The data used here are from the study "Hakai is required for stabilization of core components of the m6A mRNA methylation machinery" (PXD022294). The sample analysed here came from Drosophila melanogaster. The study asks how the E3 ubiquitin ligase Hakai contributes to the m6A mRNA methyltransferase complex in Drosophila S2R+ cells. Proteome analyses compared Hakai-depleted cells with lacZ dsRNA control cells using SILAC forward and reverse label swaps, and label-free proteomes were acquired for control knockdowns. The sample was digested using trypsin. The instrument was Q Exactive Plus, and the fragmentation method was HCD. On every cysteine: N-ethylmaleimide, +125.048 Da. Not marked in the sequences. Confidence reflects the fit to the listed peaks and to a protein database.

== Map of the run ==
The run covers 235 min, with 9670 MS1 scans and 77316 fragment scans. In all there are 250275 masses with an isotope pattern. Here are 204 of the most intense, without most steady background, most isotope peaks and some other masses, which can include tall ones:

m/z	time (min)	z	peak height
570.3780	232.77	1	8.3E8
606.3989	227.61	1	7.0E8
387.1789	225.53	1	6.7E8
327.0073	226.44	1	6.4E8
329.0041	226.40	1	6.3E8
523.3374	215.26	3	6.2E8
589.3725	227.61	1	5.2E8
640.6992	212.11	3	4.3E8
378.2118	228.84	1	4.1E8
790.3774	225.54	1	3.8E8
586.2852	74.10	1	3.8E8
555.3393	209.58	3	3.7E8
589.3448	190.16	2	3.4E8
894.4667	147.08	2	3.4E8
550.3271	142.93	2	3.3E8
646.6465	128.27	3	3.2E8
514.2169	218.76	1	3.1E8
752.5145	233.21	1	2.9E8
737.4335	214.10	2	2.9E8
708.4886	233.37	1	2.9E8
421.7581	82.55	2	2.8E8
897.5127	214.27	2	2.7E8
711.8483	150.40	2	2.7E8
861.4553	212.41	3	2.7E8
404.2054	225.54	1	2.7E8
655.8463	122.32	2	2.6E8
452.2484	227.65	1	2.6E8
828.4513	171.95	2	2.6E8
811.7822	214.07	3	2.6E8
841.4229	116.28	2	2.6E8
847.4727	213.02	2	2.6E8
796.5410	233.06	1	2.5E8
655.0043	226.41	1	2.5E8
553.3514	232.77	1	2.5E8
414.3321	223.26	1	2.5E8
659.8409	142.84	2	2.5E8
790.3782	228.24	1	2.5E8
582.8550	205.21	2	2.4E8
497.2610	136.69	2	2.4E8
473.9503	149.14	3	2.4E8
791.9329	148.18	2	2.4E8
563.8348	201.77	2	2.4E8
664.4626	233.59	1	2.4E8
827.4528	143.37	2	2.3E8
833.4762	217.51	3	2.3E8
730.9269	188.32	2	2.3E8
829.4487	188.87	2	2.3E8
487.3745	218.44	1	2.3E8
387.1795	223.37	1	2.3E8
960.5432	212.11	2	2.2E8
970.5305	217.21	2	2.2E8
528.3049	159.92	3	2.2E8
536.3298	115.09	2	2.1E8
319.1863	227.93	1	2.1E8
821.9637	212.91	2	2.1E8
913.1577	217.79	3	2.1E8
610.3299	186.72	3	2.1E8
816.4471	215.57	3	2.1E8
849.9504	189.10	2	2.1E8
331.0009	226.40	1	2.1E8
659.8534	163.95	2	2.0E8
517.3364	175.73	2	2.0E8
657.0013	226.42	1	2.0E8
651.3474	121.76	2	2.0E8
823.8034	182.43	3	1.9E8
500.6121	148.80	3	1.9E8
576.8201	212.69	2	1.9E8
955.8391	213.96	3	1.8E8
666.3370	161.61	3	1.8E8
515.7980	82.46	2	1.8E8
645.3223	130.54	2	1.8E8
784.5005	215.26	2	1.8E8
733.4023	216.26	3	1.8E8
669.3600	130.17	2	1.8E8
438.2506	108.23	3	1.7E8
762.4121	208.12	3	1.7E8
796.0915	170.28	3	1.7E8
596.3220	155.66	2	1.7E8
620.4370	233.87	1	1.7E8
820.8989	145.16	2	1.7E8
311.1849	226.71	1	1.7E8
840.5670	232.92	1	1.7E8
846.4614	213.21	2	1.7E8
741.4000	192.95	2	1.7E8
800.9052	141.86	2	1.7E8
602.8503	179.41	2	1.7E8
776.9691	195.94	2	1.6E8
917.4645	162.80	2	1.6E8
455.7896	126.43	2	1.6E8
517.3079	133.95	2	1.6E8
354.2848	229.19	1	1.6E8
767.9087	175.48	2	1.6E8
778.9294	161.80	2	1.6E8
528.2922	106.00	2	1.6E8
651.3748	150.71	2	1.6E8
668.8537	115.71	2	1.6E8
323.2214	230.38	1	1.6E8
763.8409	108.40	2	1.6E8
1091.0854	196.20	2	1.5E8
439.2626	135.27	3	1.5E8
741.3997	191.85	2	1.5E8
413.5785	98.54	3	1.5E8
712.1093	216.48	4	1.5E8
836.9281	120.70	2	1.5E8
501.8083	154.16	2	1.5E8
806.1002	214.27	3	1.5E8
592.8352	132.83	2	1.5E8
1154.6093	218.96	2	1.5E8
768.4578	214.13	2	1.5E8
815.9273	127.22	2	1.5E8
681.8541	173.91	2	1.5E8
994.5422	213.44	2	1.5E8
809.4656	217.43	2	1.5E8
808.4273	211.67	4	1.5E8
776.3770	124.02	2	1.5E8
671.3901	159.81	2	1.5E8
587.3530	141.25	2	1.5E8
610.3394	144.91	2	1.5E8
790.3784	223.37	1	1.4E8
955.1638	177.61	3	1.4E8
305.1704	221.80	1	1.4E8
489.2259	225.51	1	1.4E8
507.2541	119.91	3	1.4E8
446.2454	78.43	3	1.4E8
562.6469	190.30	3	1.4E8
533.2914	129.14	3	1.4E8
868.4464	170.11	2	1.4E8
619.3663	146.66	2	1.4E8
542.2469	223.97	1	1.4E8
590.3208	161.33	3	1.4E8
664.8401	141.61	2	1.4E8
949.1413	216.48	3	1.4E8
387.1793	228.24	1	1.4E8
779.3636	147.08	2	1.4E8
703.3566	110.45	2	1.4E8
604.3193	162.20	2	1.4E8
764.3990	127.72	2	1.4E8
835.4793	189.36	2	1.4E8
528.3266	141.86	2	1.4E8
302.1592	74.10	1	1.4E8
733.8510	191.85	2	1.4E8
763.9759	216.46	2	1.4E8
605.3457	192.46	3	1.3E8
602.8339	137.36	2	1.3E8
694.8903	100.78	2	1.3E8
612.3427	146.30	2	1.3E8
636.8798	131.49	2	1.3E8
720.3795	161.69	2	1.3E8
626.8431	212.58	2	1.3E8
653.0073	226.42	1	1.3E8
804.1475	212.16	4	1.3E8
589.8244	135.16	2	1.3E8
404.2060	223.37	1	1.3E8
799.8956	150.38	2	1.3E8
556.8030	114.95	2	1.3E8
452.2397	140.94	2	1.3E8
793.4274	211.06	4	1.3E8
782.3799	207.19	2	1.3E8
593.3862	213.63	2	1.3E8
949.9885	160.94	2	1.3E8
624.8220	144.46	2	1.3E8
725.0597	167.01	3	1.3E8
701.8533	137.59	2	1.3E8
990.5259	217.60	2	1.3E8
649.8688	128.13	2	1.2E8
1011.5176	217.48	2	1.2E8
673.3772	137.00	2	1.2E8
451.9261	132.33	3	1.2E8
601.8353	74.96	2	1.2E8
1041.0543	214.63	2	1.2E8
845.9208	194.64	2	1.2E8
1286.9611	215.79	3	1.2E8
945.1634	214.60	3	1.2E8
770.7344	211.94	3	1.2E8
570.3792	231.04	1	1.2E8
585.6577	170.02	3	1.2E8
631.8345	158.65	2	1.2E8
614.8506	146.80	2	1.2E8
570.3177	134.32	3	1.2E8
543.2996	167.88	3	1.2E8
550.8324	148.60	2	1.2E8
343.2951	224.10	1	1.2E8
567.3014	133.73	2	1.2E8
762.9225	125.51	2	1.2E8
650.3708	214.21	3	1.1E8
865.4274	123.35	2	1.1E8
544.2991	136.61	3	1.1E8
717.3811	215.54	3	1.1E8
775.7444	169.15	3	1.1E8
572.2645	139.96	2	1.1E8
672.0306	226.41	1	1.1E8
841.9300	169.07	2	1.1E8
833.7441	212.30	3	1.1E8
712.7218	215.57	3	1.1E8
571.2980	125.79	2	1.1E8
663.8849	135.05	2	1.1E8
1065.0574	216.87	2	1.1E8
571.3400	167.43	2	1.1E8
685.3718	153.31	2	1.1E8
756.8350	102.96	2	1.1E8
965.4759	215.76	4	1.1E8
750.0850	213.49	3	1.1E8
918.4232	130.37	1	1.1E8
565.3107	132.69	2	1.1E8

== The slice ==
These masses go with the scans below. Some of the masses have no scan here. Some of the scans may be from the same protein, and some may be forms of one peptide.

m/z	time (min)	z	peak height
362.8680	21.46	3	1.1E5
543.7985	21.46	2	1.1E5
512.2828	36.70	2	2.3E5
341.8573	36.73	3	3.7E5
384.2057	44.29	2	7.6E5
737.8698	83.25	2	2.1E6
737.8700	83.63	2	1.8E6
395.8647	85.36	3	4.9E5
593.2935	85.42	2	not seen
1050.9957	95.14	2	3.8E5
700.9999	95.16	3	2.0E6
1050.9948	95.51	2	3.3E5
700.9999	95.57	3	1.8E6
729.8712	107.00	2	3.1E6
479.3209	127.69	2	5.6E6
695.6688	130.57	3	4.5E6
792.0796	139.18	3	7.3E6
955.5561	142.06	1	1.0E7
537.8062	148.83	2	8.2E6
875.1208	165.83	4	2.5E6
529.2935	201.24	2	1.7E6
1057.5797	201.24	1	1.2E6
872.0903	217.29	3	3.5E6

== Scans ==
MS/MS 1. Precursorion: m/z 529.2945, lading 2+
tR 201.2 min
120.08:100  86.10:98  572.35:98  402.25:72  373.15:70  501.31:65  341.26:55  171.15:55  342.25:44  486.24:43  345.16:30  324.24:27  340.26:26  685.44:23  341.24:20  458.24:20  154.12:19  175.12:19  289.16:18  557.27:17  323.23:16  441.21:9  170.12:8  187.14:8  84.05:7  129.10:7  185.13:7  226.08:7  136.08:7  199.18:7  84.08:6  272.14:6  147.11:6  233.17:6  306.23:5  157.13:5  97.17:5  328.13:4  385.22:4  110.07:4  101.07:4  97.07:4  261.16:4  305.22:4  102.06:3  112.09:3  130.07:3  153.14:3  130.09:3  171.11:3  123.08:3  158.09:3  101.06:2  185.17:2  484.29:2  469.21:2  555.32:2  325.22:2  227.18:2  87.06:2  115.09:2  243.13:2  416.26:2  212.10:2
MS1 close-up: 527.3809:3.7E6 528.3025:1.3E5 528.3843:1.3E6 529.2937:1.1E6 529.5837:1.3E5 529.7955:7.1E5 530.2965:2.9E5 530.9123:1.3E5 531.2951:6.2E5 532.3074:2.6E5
Interpreted peaks:
* 175.12 = y1 +R
* 289.16 = y2 +N
* 402.25 = y3 +L
* 501.31 = y4 +V
* 572.35 = y5 +A
* 685.44 = y6 +L
* 226.08 = b2 +[-17.0265]-QN
* 373.15 = b3 +F
* 486.24 = b4 +L
* 557.27 = b5 +A
* 158.09 = y1-NH3
* 272.14 = y2-NH3
* 385.22 = y3-NH3
* 484.29 = y4-NH3
* 555.32 = y5-NH3
* 469.21 = b4-NH3
* 84.05 = a1
* 345.16 = a3
* 458.24 = a4
* 157.13 = internal-LA-CO
* 171.11 = internal-AV
* 185.13 = internal-LA
* 233.17 = internal-FL-CO
* 261.16 = internal-FL
* 86.10 = L/I immonium
* 87.06 = N immonium
* 101.07 = Q immonium
* 112.09 = R-NH3 immonium
* 120.08 = F immonium
Proposed sequence: [-17.0265]-QNFLAVLNR - 0.99
Source protein: Exocyst complex component 1 (Sec3, Q9VVG4)

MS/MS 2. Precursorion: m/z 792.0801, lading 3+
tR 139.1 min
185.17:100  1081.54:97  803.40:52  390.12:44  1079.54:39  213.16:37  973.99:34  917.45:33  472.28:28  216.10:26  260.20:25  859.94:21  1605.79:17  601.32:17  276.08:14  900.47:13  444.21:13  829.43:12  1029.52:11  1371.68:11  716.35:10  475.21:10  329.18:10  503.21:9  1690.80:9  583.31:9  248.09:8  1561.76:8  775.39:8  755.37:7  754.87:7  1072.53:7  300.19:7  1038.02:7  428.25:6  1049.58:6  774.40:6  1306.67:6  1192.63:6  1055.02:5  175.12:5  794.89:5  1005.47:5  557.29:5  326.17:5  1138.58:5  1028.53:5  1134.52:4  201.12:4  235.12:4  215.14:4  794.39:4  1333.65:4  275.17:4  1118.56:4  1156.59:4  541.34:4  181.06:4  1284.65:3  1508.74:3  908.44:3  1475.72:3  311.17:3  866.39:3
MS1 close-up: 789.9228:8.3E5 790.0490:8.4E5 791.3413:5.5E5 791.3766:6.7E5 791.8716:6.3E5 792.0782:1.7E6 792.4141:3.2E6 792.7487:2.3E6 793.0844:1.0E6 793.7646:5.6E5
Interpreted peaks:
* 260.20 = y2 +LK
* 472.28 = y4 +PD
* 601.32 = y5 +E
* 716.35 = y6 +D
* 829.43 = y7 +L
* 900.47 = y8 +A
* 1028.53 = y9 +Q
* 1156.59 = y10 +Q
* 1284.65 = y11 +Q
* 1371.68 = y12 +S
* 1508.74 = y13 +H
* 754.87 = y13^2
* 1605.79 = y14 +P
* 803.40 = y14^2
* 859.94 = y15^2 +L
* 917.45 = y16^2 +D
* 973.99 = y17^2 +L
* 1038.02 = y18^2 +Q
* 1081.54 = y19^2 +S
* 213.16 = b2 +VI
* 300.19 = b3 +S
* 428.25 = b4 +Q
* 541.34 = b5 +L
* 583.31 = y5-H2O
* 1138.58 = y10-H2O
* 794.39 = y14-H2O^2
* 794.89 = y14-NH3^2
* 1029.52 = y18-NH3^2
* 1072.53 = y19-H2O^2
* 185.17 = a2
* 201.12 = internal-IS
* 216.10 = internal-SQ
* 235.12 = internal-PH
* 311.17 = internal-ISQ-H2O
* 326.17 = internal-DLP
* 329.18 = internal-ISQ
* 444.21 = internal-SQLD
* 755.37 = y13^2+i
Proposed sequence: VISQLDLPHSQQQALDEPDLK - 0.99
Source protein: Exocyst complex component 1 (Sec3, Q9VVG4)

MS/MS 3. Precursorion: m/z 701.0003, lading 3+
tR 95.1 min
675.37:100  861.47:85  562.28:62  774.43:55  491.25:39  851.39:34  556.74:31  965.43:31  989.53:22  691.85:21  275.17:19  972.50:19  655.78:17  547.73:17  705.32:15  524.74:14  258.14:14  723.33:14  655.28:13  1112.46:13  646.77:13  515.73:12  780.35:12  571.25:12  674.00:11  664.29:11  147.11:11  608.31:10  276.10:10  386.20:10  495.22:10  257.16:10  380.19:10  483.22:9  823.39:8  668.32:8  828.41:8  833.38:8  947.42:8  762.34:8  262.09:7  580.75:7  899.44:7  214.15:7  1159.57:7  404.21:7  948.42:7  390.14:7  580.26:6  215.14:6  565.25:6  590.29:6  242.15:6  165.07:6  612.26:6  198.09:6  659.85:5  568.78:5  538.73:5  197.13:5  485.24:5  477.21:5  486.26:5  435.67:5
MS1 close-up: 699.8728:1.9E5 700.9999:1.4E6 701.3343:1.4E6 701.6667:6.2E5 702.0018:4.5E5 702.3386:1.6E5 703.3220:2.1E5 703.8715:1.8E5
Interpreted peaks:
* 147.11 = y1 +K
* 275.17 = y2 +Q
* 404.21 = y3 +E
* 491.25 = y4 +S
* 562.28 = y5 +A
* 675.37 = y6 +L
* 774.43 = y7 +V
* 861.47 = y8 +S
* 989.53 = y9 +Q
* 568.78 = y10^2 +M[+15.9949]
* 380.19 = b3 +ELH
* 495.22 = b4 +D
* 608.31 = b5 +L
* 723.33 = b6 +D
* 780.35 = b7 +G
* 851.39 = b8 +A
* 965.43 = b9 +N
* 483.22 = b9^2
* 1112.46 = b10 +M[+15.9949]
* 556.74 = b10^2
* 664.29 = b12^2 +QS
* 257.16 = y2-H2O
* 258.14 = y2-NH3
* 386.20 = y3-H2O
* 972.50 = y9-NH3
* 486.26 = y9-H2O^2
* 477.21 = b4-H2O
* 590.29 = b5-H2O
* 705.32 = b6-H2O
* 762.34 = b7-H2O
* 833.38 = b8-H2O
* 947.42 = b9-H2O
* 547.73 = b10-H2O^2
* 612.26 = b11-NH3^2
* 655.28 = b12-H2O^2
* 655.78 = b12-NH3^2
* 215.14 = a2
* 823.39 = a8
* 262.09 = internal-NM[+15.9949]
* 276.10 = internal-M[+15.9949]Q
* 390.14 = internal-NM[+15.9949]Q
Proposed sequence: ELHDLDGANM[+15.9949]QSVLASEQK - 0.99
Source protein: Exocyst complex component 1 (Sec3, Q9VVG4)

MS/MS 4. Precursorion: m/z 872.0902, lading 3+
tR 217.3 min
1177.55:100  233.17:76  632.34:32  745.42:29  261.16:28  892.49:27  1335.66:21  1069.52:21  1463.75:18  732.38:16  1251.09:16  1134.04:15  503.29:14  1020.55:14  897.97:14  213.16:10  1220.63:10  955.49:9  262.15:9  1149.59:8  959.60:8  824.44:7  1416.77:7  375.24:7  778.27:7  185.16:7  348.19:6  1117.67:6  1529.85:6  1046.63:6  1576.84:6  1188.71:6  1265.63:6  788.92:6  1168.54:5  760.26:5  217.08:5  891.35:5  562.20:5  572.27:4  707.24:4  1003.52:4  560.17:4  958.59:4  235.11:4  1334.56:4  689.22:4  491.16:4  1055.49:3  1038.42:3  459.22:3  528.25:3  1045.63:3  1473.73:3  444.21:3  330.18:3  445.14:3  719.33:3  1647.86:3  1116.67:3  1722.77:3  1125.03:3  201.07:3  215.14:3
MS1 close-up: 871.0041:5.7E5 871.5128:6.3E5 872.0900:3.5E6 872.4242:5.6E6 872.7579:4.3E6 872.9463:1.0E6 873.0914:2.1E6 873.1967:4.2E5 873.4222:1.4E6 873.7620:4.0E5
Interpreted peaks:
* 262.15 = y2 +SR
* 375.24 = y3 +L
* 503.29 = y4 +Q
* 632.34 = y5 +E
* 745.42 = y6 +I
* 892.49 = y7 +F
* 1020.55 = y8 +Q
* 1149.59 = y9 +E
* 1220.63 = y10 +A
* 1335.66 = y11 +D
* 1463.75 = y12 +K
* 732.38 = y12^2
* 1576.84 = y13 +I
* 788.92 = y13^2
* 1647.86 = y14 +A
* 824.44 = y14^2
* 897.97 = y15^2 +F
* 955.49 = y16^2 +D
* 1069.52 = y17^2 +C
* 1134.04 = y18^2 +E
* 1177.55 = y19^2 +S
* 1251.09 = y20^2 +F
* 261.16 = b2 +LF
* 348.19 = b3 +S
* 1038.42 = b8
* 1722.77 = b14
* 1003.52 = y8-NH3
* 1125.03 = y18-H2O^2
* 330.18 = b3-H2O
* 459.22 = b4-H2O
* 1168.54 = b19-NH3^2
* 233.17 = a2
* 217.08 = internal-SE
* 235.11 = internal-FS
* 444.21 = internal-KDAE
* 445.14 = internal-SEC
* 491.16 = internal-CDF
* 560.17 = internal-SECD
* 562.20 = internal-CDFA
Proposed sequence: LFSECDFAIKDAEQFIEQLSR - 0.99
Source protein: Exocyst complex component 1 (Sec3, Q9VVG4)

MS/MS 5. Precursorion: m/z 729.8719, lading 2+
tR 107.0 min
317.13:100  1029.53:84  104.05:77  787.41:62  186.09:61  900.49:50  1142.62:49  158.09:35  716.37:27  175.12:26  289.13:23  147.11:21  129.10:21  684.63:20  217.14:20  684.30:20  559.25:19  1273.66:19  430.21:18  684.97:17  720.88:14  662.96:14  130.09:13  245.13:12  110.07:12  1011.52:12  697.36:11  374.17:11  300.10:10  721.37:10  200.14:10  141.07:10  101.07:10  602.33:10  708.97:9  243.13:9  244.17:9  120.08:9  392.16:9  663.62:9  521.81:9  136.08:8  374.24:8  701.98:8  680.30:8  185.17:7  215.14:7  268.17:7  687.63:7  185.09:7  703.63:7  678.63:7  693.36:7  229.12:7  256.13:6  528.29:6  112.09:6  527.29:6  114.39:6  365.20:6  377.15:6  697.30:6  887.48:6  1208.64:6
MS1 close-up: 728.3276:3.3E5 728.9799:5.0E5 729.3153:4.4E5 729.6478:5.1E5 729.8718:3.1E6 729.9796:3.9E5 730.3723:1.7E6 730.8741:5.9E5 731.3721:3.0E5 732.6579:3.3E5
Interpreted peaks:
* 147.11 = y1 +K
* 374.24 = y3 +NI
* 602.33 = y5 +NN
* 716.37 = y6 +N
* 787.41 = y7 +A
* 900.49 = y8 +I
* 1029.53 = y9 +E
* 1142.62 = y10 +I
* 1273.66 = y11 +M
* 186.09 = b2 +NA
* 317.13 = b3 +M
* 430.21 = b4 +I
* 559.25 = b5 +E
* 129.10 = y1-H2O
* 130.09 = y1-NH3
* 1011.52 = y9-H2O
* 300.10 = b3-NH3
* 158.09 = a2
* 289.13 = a3
* 215.14 = internal-IE-CO
* 217.14 = internal-MI-CO
* 243.13 = internal-IE
* 245.13 = internal-MI
* 374.17 = internal-MIE
* 104.05 = M immonium
Proposed sequence: NAMIEIANNNNIK - 0.99
Source protein: Exocyst complex component 1 (Sec3, Q9VVG4)

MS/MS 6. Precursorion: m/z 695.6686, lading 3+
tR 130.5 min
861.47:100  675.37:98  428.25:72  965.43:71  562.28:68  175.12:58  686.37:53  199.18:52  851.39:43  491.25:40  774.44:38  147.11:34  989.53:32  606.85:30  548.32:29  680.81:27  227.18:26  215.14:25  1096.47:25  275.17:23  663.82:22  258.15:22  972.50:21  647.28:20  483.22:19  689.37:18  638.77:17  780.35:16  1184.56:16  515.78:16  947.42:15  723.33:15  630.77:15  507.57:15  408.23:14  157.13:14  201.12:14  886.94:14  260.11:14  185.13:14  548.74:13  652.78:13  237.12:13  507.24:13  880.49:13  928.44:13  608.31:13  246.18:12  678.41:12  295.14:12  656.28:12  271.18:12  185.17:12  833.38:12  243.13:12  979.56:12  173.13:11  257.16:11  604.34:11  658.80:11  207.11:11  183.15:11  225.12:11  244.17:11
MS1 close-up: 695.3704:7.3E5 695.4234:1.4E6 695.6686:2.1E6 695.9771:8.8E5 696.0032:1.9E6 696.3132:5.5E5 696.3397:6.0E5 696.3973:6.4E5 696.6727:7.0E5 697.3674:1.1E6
Relative to scan 3, this peptide measures about 16.00 Da lighter. Shared peaks include that scan's y1, y2, y4, y5, y6, y7, y8 and y9. Shifted by that mass, divided by the ion's charge: scan 3's b10 to 1096.47, b10^2 to 548.74, b12^2 to 656.28.
Interpreted peaks:
* 147.11 = y1 +K
* 275.17 = y2 +Q
* 491.25 = y4 +SE
* 562.28 = y5 +A
* 675.37 = y6 +L
* 774.44 = y7 +V
* 861.47 = y8 +S
* 989.53 = y9 +Q
* 243.13 = b2 +EL
* 608.31 = b5 +HDL
* 723.33 = b6 +D
* 780.35 = b7 +G
* 851.39 = b8 +A
* 965.43 = b9 +N
* 483.22 = b9^2
* 1096.47 = b10 +M
* 548.74 = b10^2
* 656.28 = b12^2 +QS
* 257.16 = y2-H2O
* 258.15 = y2-NH3
* 237.12 = y4-H2O^2
* 972.50 = y9-NH3
* 225.12 = b2-H2O
* 833.38 = b8-H2O
* 947.42 = b9-H2O
* 647.28 = b12-H2O^2
* 215.14 = a2
* 157.13 = internal-LA-CO
* 185.13 = internal-LA
* 260.11 = internal-MQ
* 428.25 = internal-QSVL
Proposed sequence: ELHDLDGANMQSVLASEQK - 0.99
Source protein: Exocyst complex component 1 (Sec3, Q9VVG4)

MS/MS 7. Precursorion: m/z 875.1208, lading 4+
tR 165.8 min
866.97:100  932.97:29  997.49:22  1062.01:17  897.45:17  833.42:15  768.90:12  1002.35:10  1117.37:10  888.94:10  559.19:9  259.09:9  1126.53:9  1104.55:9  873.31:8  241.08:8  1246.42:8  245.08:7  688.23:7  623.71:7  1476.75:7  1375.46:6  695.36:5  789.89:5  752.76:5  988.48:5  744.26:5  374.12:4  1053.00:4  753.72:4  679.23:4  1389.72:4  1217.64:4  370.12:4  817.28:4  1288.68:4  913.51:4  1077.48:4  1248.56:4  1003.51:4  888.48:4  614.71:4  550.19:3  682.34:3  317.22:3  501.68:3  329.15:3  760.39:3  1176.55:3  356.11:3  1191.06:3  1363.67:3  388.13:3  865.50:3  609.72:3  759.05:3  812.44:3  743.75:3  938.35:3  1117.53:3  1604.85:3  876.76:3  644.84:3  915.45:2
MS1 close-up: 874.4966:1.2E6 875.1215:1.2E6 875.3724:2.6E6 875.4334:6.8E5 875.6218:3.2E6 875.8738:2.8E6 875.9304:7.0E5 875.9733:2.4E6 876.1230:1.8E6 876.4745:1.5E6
Interpreted peaks:
* 317.22 = y3 +LGK
* 760.39 = y7
* 888.48 = y8 +K
* 1003.51 = y9 +D
* 1104.55 = y10 +T
* 1217.64 = y11 +L
* 1288.68 = y12 +A
* 644.84 = y12^2
* 1389.72 = y13 +T
* 695.36 = y13^2
* 768.90 = y14^2 +F
* 833.42 = y15^2 +E
* 897.45 = y16^2 +Q
* 932.97 = y17^2 +A
* 997.49 = y18^2 +E
* 1062.01 = y19^2 +E
* 1126.53 = y20^2 +E
* 1191.06 = y21^2 +E
* 1248.56 = y22^2 +D
* 744.26 = b6
* 873.31 = b7 +E
* 1002.35 = b8 +E
* 501.68 = b8^2
* 1117.37 = b9 +D
* 559.19 = b9^2
* 1246.42 = b10 +E
* 623.71 = b10^2
* 1375.46 = b11 +E
* 688.23 = b11^2
* 752.76 = b12^2 +E
* 817.28 = b13^2 +E
* 888.94 = y16-NH3^2
* 988.48 = y18-H2O^2
* 1053.00 = y19-H2O^2
* 1117.53 = y20-H2O^2
* 938.35 = b8-CH4SO
* 550.19 = b9-H2O^2
* 614.71 = b10-H2O^2
* 679.23 = b11-H2O^2
* 743.75 = b12-H2O^2
* 241.08 = internal-EE-H2O
* 245.08 = internal-DE
* 259.09 = internal-EE
* 329.15 = internal-EAQ
* 356.11 = internal-DEE-H2O
* 370.12 = internal-EEE-H2O
* 374.12 = internal-DEE
* 388.13 = internal-EEE
Proposed sequence: TQHM[+15.9949]DDEEDEEEEAQEFTALTDKEANELGK - 0.99
Source protein: Exocyst complex component 1 (Sec3, Q9VVG4)

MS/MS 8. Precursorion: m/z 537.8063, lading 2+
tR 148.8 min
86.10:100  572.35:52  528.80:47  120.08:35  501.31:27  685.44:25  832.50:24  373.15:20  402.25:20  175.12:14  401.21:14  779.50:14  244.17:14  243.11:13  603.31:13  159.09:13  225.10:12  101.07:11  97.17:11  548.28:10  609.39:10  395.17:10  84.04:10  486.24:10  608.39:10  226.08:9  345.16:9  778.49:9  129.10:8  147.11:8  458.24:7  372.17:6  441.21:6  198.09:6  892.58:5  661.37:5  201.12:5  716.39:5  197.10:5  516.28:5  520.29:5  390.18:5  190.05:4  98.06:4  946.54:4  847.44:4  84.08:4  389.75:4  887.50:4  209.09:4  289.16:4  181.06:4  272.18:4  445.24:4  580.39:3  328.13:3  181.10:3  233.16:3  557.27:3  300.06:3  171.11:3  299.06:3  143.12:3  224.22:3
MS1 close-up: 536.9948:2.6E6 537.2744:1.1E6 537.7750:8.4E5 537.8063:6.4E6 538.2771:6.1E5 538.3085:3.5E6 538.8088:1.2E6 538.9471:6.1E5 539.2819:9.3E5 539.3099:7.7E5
Against scan 1, the neutral mass is about 17.02 Da heavier. Recurring here: that scan's y1, y2, y3, y4, y5 and y6. Shifted by that mass: scan 1's b2 to 243.11, b3 to 390.18.
Interpreted peaks:
* 175.12 = y1 +R
* 289.16 = y2 +N
* 402.25 = y3 +L
* 501.31 = y4 +V
* 572.35 = y5 +A
* 685.44 = y6 +L
* 832.50 = y7 +F
* 946.54 = y8 +N
* 243.11 = b2 +QN
* 390.18 = b3 +F
* 225.10 = b2-H2O
* 226.08 = b2-NH3
* 372.17 = b3-H2O
* 373.15 = b3-NH3
* 486.24 = b4-NH3
* 557.27 = b5-NH3
* 101.07 = a1
* 528.80 = p-H2O^2
* 143.12 = internal-AV-CO
* 171.11 = internal-AV
* 84.04 = Q-NH3 immonium
* 86.10 = L/I immonium
* 120.08 = F immonium
Proposed sequence: QNFLAVLNR - 0.99
Source protein: Exocyst complex component 1 (Sec3, Q9VVG4)
Probably mixed in: RAVPLALGLISASNPK [z=3] - y1 147.11, y2 244.17, y4 445.24, y5 516.28, y6 603.31, b6 608.39, y7 716.39, b8 778.49

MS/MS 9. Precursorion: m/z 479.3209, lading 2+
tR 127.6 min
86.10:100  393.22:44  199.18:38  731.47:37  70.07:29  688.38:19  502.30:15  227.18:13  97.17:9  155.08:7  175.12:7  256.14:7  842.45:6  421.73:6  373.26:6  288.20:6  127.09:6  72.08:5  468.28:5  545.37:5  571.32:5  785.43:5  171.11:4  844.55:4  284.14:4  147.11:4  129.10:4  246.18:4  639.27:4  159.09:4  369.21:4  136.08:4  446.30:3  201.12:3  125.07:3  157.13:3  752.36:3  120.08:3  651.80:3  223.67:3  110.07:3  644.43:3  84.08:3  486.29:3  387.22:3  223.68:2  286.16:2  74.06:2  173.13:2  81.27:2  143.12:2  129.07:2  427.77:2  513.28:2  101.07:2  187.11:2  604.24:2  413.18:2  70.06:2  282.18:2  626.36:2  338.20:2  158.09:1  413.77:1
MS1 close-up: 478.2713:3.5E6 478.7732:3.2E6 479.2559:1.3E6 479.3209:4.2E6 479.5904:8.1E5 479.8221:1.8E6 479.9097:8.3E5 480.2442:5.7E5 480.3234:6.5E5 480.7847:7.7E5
Interpreted peaks:
* 147.11 = y1 +K
* 246.18 = y2 +V
* 446.30 = y4 +TV
* 545.37 = y5 +V
* 644.43 = y6 +V
* 731.47 = y7 +S
* 844.55 = y8 +L
* 227.18 = b2 +LL
* 129.10 = y1-H2O
* 413.77 = y8-H2O^2
* 199.18 = a2
* 173.13 = internal-LS-CO
* 187.11 = internal-SV
* 201.12 = internal-LS
* 387.22 = internal-SVVT
* 72.08 = V immonium
* 74.06 = T immonium
* 84.08 = K-NH3 immonium
* 86.10 = L/I immonium
Proposed sequence: LLSVVTVVK - 0.99
Source protein: Exocyst complex component 1 (Sec3, Q9VVG4)
Probably mixed in: LGPWEVVR [z=2] - b2 171.11, y1 175.12, y3 373.26, y4 502.30, y5 688.38, y6 785.43, y7 842.45

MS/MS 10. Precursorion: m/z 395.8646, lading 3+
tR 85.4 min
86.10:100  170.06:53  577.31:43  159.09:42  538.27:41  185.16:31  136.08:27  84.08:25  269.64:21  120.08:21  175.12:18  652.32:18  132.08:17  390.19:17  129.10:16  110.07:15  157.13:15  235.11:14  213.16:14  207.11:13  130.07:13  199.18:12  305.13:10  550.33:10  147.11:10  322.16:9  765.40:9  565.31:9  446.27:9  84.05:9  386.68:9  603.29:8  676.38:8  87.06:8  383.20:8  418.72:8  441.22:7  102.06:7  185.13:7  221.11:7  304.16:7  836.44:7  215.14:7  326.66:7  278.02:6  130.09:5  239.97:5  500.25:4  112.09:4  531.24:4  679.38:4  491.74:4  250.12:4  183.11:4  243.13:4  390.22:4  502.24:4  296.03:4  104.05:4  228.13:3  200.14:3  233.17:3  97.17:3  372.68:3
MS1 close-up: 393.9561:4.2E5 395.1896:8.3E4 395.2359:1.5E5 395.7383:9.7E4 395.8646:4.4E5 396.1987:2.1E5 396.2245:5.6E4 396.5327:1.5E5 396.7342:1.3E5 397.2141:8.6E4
Interpreted peaks:
* 175.12 = y1 +R
* 304.16 = y2 +E
* 441.22 = y3 +H
* 221.11 = y3^2
* 538.27 = y4 +P
* 269.64 = y4^2
* 652.32 = y5 +N
* 326.66 = y5^2
* 765.40 = y6 +L
* 383.20 = y6^2
* 836.44 = y7 +A
* 418.72 = y7^2
* 500.25 = y8^2 +Y
* 491.74 = y8-NH3^2
* 322.16 = a2
* 390.19 = p-NH3^3
* 157.13 = internal-AL-CO
* 185.13 = internal-AL
* 200.14 = internal-LN-CO
* 207.11 = internal-YA-CO
* 228.13 = internal-LN
* 235.11 = internal-YA
* 84.05 = E-H2O immonium
* 86.10 = L/I immonium
* 87.06 = N immonium
* 102.06 = E immonium
* 110.07 = H immonium
* 112.09 = R-NH3 immonium
* 136.08 = Y immonium
* 159.09 = W immonium
Proposed sequence: WYALNPHER - 0.99
Source protein: Exocyst complex component 1 (Sec3, Q9VVG4)

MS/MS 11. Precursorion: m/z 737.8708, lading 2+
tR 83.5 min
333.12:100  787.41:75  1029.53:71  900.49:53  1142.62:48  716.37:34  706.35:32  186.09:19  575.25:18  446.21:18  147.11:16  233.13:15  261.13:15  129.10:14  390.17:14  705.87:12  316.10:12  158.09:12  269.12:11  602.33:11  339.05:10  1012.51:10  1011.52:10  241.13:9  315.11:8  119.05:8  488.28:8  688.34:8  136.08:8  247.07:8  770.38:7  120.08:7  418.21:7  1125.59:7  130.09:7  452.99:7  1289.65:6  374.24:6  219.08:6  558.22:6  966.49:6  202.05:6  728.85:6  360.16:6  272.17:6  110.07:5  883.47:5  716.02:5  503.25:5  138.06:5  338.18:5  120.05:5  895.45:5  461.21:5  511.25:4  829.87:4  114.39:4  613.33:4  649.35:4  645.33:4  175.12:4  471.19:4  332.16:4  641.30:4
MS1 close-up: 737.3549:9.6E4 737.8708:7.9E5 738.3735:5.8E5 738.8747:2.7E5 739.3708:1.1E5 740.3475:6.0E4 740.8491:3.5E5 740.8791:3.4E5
Relative to scan 5, the neutral mass is about 16.00 Da heavier. Shared peaks include scan 5's y1, y3, y5, y6, y7, y8, y9 and y10. Moved by the same mass: that scan's b3 to 333.12, b4 to 446.21, b5 to 575.25, y11 to 1289.65.
Interpreted peaks:
* 147.11 = y1 +K
* 374.24 = y3 +NI
* 488.28 = y4 +N
* 602.33 = y5 +N
* 716.37 = y6 +N
* 787.41 = y7 +A
* 900.49 = y8 +I
* 1029.53 = y9 +E
* 1142.62 = y10 +I
* 1289.65 = y11 +M[+15.9949]
* 645.33 = y11^2
* 186.09 = b2 +NA
* 333.12 = b3 +M[+15.9949]
* 446.21 = b4 +I
* 575.25 = b5 +E
* 688.34 = b6 +I
* 129.10 = y1-H2O
* 130.09 = y1-NH3
* 770.38 = y7-NH3
* 883.47 = y8-NH3
* 1011.52 = y9-H2O
* 1012.51 = y9-NH3
* 1125.59 = y10-NH3
* 613.33 = y11-CH4SO^2
* 269.12 = b3-CH4SO
* 315.11 = b3-H2O
* 316.10 = b3-NH3
* 511.25 = b5-CH4SO
* 558.22 = b5-NH3
* 158.09 = a2
* 418.21 = a4
* 705.87 = p-CH4SO^2
* 219.08 = internal-AM[+15.9949]
* 233.13 = internal-M[+15.9949]I-CO
* 261.13 = internal-M[+15.9949]I
* 332.16 = internal-AM[+15.9949]I
* 390.17 = internal-M[+15.9949]IE
* 461.21 = internal-AM[+15.9949]IE
* 503.25 = internal-M[+15.9949]IEI
Proposed sequence: NAM[+15.9949]IEIANNNNIK - 0.99
Source protein: Exocyst complex component 1 (Sec3, Q9VVG4)

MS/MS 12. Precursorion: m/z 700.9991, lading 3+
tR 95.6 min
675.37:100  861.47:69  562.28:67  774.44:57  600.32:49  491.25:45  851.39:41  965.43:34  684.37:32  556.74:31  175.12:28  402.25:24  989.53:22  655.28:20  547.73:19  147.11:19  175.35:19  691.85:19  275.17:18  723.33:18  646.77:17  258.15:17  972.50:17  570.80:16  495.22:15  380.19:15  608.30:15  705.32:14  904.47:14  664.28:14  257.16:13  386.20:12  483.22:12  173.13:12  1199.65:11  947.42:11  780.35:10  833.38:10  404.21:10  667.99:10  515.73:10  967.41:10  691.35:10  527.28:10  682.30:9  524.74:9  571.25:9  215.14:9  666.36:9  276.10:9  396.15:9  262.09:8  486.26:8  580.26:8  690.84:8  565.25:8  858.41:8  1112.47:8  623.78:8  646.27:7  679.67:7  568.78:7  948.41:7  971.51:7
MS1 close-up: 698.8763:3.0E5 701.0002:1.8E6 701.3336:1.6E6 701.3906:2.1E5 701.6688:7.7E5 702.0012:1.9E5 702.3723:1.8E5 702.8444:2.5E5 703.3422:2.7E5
The same precursor as scan 3 and at about the same time. Shared peaks include scan 3's y3, y4, y5, y6, y7, y8, y9 and y10^2.
Interpreted peaks:
* 147.11 = y1 +K
* 275.17 = y2 +Q
* 404.21 = y3 +E
* 491.25 = y4 +S
* 562.28 = y5 +A
* 675.37 = y6 +L
* 774.44 = y7 +V
* 861.47 = y8 +S
* 989.53 = y9 +Q
* 568.78 = y10^2 +M[+15.9949]
* 380.19 = b3 +ELH
* 495.22 = b4 +D
* 608.30 = b5 +L
* 723.33 = b6 +D
* 780.35 = b7 +G
* 851.39 = b8 +A
* 965.43 = b9 +N
* 483.22 = b9^2
* 1112.47 = b10 +M[+15.9949]
* 556.74 = b10^2
* 664.28 = b12^2 +QS
* 257.16 = y2-H2O
* 258.15 = y2-NH3
* 386.20 = y3-H2O
* 971.51 = y9-H2O
* 972.50 = y9-NH3
* 486.26 = y9-H2O^2
* 705.32 = b6-H2O
* 833.38 = b8-H2O
* 947.42 = b9-H2O
* 948.41 = b9-NH3
* 547.73 = b10-H2O^2
* 655.28 = b12-H2O^2
* 215.14 = a2
* 679.67 = p-CH4SO^3
* 262.09 = internal-NM[+15.9949]
* 276.10 = internal-M[+15.9949]Q
Proposed sequence: ELHDLDGANM[+15.9949]QSVLASEQK - 0.99
Source protein: Exocyst complex component 1 (Sec3, Q9VVG4)

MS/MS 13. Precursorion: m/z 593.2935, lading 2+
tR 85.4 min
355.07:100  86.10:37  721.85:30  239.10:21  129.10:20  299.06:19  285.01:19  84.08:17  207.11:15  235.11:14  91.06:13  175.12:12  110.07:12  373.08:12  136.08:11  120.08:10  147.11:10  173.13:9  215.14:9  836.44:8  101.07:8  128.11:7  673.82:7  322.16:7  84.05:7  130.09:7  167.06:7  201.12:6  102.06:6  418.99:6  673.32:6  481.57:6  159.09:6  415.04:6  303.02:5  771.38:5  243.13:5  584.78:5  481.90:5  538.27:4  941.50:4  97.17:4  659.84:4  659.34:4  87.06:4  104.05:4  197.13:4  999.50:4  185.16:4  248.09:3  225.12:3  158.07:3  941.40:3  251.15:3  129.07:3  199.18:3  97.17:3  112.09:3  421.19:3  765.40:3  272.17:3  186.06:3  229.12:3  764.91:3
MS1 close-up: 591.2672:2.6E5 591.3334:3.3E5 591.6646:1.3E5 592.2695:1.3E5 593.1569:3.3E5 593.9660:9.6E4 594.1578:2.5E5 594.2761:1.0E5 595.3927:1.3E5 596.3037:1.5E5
Same neutral mass as scan 10, at another charge and at about the same time. Recurring here: that scan's y1, y4, y6 and y7.
Interpreted peaks:
* 175.12 = y1 +R
* 538.27 = y4 +PHE
* 765.40 = y6 +LN
* 836.44 = y7 +A
* 999.50 = y8 +Y
* 421.19 = b3 +WYA
* 322.16 = a2
* 584.78 = p-NH3^2
* 84.05 = E-H2O immonium
* 86.10 = L/I immonium
* 87.06 = N immonium
* 102.06 = E immonium
* 110.07 = H immonium
* 112.09 = R-NH3 immonium
* 136.08 = Y immonium
* 159.09 = W immonium
Proposed sequence: WYALNPHER - 0.99
Source protein: Exocyst complex component 1 (Sec3, Q9VVG4)

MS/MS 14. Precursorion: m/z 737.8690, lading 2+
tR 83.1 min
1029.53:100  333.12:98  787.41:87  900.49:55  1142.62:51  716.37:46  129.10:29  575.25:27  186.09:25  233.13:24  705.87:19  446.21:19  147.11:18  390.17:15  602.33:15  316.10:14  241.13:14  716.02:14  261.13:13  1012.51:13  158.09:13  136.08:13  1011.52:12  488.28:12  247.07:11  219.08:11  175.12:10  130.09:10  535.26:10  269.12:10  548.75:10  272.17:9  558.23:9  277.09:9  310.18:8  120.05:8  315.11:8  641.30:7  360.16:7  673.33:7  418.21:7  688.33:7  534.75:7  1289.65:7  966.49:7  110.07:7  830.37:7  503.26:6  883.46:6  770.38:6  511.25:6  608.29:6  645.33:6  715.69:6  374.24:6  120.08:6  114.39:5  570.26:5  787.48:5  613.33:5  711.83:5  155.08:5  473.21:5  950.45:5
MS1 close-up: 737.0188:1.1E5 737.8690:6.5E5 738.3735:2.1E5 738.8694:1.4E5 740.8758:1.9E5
Same precursor as scan 11 and at about the same time. The peaks in common include that scan's y5, y6, y7, y8, y9, y10, y11 and y11^2.
Interpreted peaks:
* 147.11 = y1 +K
* 374.24 = y3 +NI
* 488.28 = y4 +N
* 602.33 = y5 +N
* 716.37 = y6 +N
* 787.41 = y7 +A
* 900.49 = y8 +I
* 1029.53 = y9 +E
* 1142.62 = y10 +I
* 1289.65 = y11 +M[+15.9949]
* 645.33 = y11^2
* 186.09 = b2 +NA
* 333.12 = b3 +M[+15.9949]
* 446.21 = b4 +I
* 575.25 = b5 +E
* 688.33 = b6 +I
* 129.10 = y1-H2O
* 130.09 = y1-NH3
* 770.38 = y7-NH3
* 883.46 = y8-NH3
* 1011.52 = y9-H2O
* 1012.51 = y9-NH3
* 613.33 = y11-CH4SO^2
* 269.12 = b3-CH4SO
* 315.11 = b3-H2O
* 316.10 = b3-NH3
* 511.25 = b5-CH4SO
* 558.23 = b5-NH3
* 158.09 = a2
* 418.21 = a4
* 705.87 = p-CH4SO^2
* 219.08 = internal-AM[+15.9949]
* 233.13 = internal-M[+15.9949]I-CO
* 261.13 = internal-M[+15.9949]I
* 390.17 = internal-M[+15.9949]IE
* 503.26 = internal-M[+15.9949]IEI
Proposed sequence: NAM[+15.9949]IEIANNNNIK - 0.99
Source protein: Exocyst complex component 1 (Sec3, Q9VVG4)

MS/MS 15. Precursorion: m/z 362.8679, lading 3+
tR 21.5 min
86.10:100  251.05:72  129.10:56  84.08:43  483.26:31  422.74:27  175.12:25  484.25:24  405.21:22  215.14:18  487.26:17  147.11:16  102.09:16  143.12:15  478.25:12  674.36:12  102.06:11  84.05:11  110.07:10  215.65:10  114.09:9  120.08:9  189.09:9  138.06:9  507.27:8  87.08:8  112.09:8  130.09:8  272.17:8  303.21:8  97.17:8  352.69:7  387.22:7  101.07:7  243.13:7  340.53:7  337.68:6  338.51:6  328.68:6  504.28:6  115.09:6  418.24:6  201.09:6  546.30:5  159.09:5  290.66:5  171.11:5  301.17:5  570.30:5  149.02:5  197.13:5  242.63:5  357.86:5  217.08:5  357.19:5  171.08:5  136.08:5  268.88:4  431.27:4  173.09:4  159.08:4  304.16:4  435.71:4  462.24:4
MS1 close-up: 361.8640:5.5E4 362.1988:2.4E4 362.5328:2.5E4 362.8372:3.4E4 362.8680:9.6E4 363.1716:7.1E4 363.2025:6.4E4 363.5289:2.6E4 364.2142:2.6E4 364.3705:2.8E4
Interpreted peaks:
* 147.11 = y1 +K
* 303.21 = y2 +R
* 431.27 = y3 +Q
* 546.30 = y4 +D
* 674.36 = y5 +Q
* 337.68 = y5^2
* 387.22 = y6^2 +V
* 422.74 = y7^2 +A
* 487.26 = y8^2 +E
* 243.13 = b2 +LE
* 129.10 = y1-H2O
* 130.09 = y1-NH3
* 328.68 = y5-H2O^2
* 478.25 = y8-H2O^2
* 215.14 = a2
* 357.19 = p-NH3^3
* 84.05 = E-H2O immonium
* 84.08 = K-NH3 immonium
* 86.10 = L/I immonium
* 101.07 = Q immonium
* 102.06 = E immonium
* 112.09 = R-NH3 immonium
Proposed sequence: LEAVQDQRK - 0.99
Source protein: Exocyst complex component 1 (Sec3, Q9VVG4)

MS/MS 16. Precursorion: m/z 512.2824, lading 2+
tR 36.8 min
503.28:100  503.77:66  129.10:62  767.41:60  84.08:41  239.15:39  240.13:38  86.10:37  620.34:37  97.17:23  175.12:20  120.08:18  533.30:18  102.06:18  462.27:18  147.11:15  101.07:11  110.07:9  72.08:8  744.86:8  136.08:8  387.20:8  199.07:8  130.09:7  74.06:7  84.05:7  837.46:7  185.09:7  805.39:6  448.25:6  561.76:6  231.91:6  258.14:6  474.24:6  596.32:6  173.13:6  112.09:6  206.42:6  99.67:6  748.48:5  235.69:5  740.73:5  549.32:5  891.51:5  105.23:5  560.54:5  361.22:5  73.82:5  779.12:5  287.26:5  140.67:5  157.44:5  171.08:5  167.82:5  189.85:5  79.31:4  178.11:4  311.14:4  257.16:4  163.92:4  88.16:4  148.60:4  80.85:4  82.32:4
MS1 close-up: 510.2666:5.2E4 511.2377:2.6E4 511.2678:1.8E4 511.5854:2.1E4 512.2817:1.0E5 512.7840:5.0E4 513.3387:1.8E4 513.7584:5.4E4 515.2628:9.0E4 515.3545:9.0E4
Interpreted peaks:
* 175.12 = y1 +R
* 361.22 = y3 +VS
* 462.27 = y4 +T
* 533.30 = y5 +A
* 620.34 = y6 +S
* 767.41 = y7 +F
* 448.25 = y8^2 +K
* 257.16 = b2 +QK
* 239.15 = b2-H2O
* 240.13 = b2-NH3
* 387.20 = b3-NH3
* 474.24 = b4-NH3
* 101.07 = a1
* 503.28 = p-H2O^2
* 503.77 = p-NH3^2
* 72.08 = V immonium
* 74.06 = T immonium
* 84.05 = Q-NH3 immonium
* 84.08 = K-NH3 immonium
* 112.09 = R-NH3 immonium
* 120.08 = F immonium
Proposed sequence: QKFSATVSR - 0.99
Source protein: Exocyst complex component 1 (Sec3, Q9VVG4)

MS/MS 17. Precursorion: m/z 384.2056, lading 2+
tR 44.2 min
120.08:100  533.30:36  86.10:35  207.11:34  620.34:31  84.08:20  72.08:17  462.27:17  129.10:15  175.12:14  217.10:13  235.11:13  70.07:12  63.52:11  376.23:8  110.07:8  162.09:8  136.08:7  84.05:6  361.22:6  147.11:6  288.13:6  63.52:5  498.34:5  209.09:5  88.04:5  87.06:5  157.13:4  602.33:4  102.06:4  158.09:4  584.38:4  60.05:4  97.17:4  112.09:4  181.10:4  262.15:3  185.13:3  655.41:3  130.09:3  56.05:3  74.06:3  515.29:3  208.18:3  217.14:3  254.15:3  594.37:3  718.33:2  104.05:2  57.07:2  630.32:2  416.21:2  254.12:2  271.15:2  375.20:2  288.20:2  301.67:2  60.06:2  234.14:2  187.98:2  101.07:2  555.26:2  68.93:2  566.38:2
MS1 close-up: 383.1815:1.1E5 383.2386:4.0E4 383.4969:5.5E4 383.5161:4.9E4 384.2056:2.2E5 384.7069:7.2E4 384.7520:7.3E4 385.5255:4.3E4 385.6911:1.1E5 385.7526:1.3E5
Compared with scan 16, this peptide measures about 256.15 Da lighter. The peaks in common include scan 16's y1, y3, y4, y5 and y6.
Interpreted peaks:
* 175.12 = y1 +R
* 262.15 = y2 +S
* 361.22 = y3 +V
* 462.27 = y4 +T
* 533.30 = y5 +A
* 620.34 = y6 +S
* 235.11 = b2 +FS
* 158.09 = y1-NH3
* 515.29 = y5-H2O
* 602.33 = y6-H2O
* 301.67 = y6-H2O^2
* 217.10 = b2-H2O
* 288.13 = b3-H2O
* 207.11 = a2
* 375.20 = p-H2O^2
* 60.05 = S immonium
* 72.08 = V immonium
* 74.06 = T immonium
* 112.09 = R-NH3 immonium
* 120.08 = F immonium
Proposed sequence: FSATVSR - 0.99
Source protein: Exocyst complex component 1 (Sec3, Q9VVG4)

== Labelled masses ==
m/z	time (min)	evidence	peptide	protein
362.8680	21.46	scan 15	LEAVQDQRK	Sec3
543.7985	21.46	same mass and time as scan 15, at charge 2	LEAVQDQRK	Sec3
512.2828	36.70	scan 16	QKFSATVSR	Sec3
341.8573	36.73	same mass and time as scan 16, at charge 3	QKFSATVSR	Sec3
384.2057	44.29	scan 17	FSATVSR	Sec3
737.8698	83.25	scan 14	NAM[+15.9949]IEIANNNNIK	Sec3
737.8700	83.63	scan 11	NAM[+15.9949]IEIANNNNIK	Sec3
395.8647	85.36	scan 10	WYALNPHER	Sec3
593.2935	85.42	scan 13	WYALNPHER	Sec3
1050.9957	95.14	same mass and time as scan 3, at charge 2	ELHDLDGANM[+15.9949]QSVLASEQK	Sec3
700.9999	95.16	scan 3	ELHDLDGANM[+15.9949]QSVLASEQK	Sec3
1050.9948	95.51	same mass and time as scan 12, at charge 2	ELHDLDGANM[+15.9949]QSVLASEQK	Sec3
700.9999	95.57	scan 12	ELHDLDGANM[+15.9949]QSVLASEQK	Sec3
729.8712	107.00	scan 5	NAMIEIANNNNIK	Sec3
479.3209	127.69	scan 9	LLSVVTVVK	Sec3
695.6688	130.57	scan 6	ELHDLDGANMQSVLASEQK	Sec3
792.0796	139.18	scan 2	VISQLDLPHSQQQALDEPDLK	Sec3
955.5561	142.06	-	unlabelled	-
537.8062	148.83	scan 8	QNFLAVLNR	Sec3
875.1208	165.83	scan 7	TQHM[+15.9949]DDEEDEEEEAQEFTALTDKEANELGK	Sec3
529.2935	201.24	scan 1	[-17.0265]-QNFLAVLNR	Sec3
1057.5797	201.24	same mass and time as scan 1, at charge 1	[-17.0265]-QNFLAVLNR	Sec3
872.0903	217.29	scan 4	LFSECDFAIKDAEQFIEQLSR	Sec3

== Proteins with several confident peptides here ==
- Scans 1, 2, 3, 4, 5, 6, 7, 8, 9, 10, 11, 12, 13, 14, 15, 16 and 17: 11 peptides of Exocyst complex component 1 (Sec3, Q9VVG4). These scans cover residues 26-34, 106-123, 161-230, 273-285, 293-313, 343-351 and 358-366 of its 889 residues.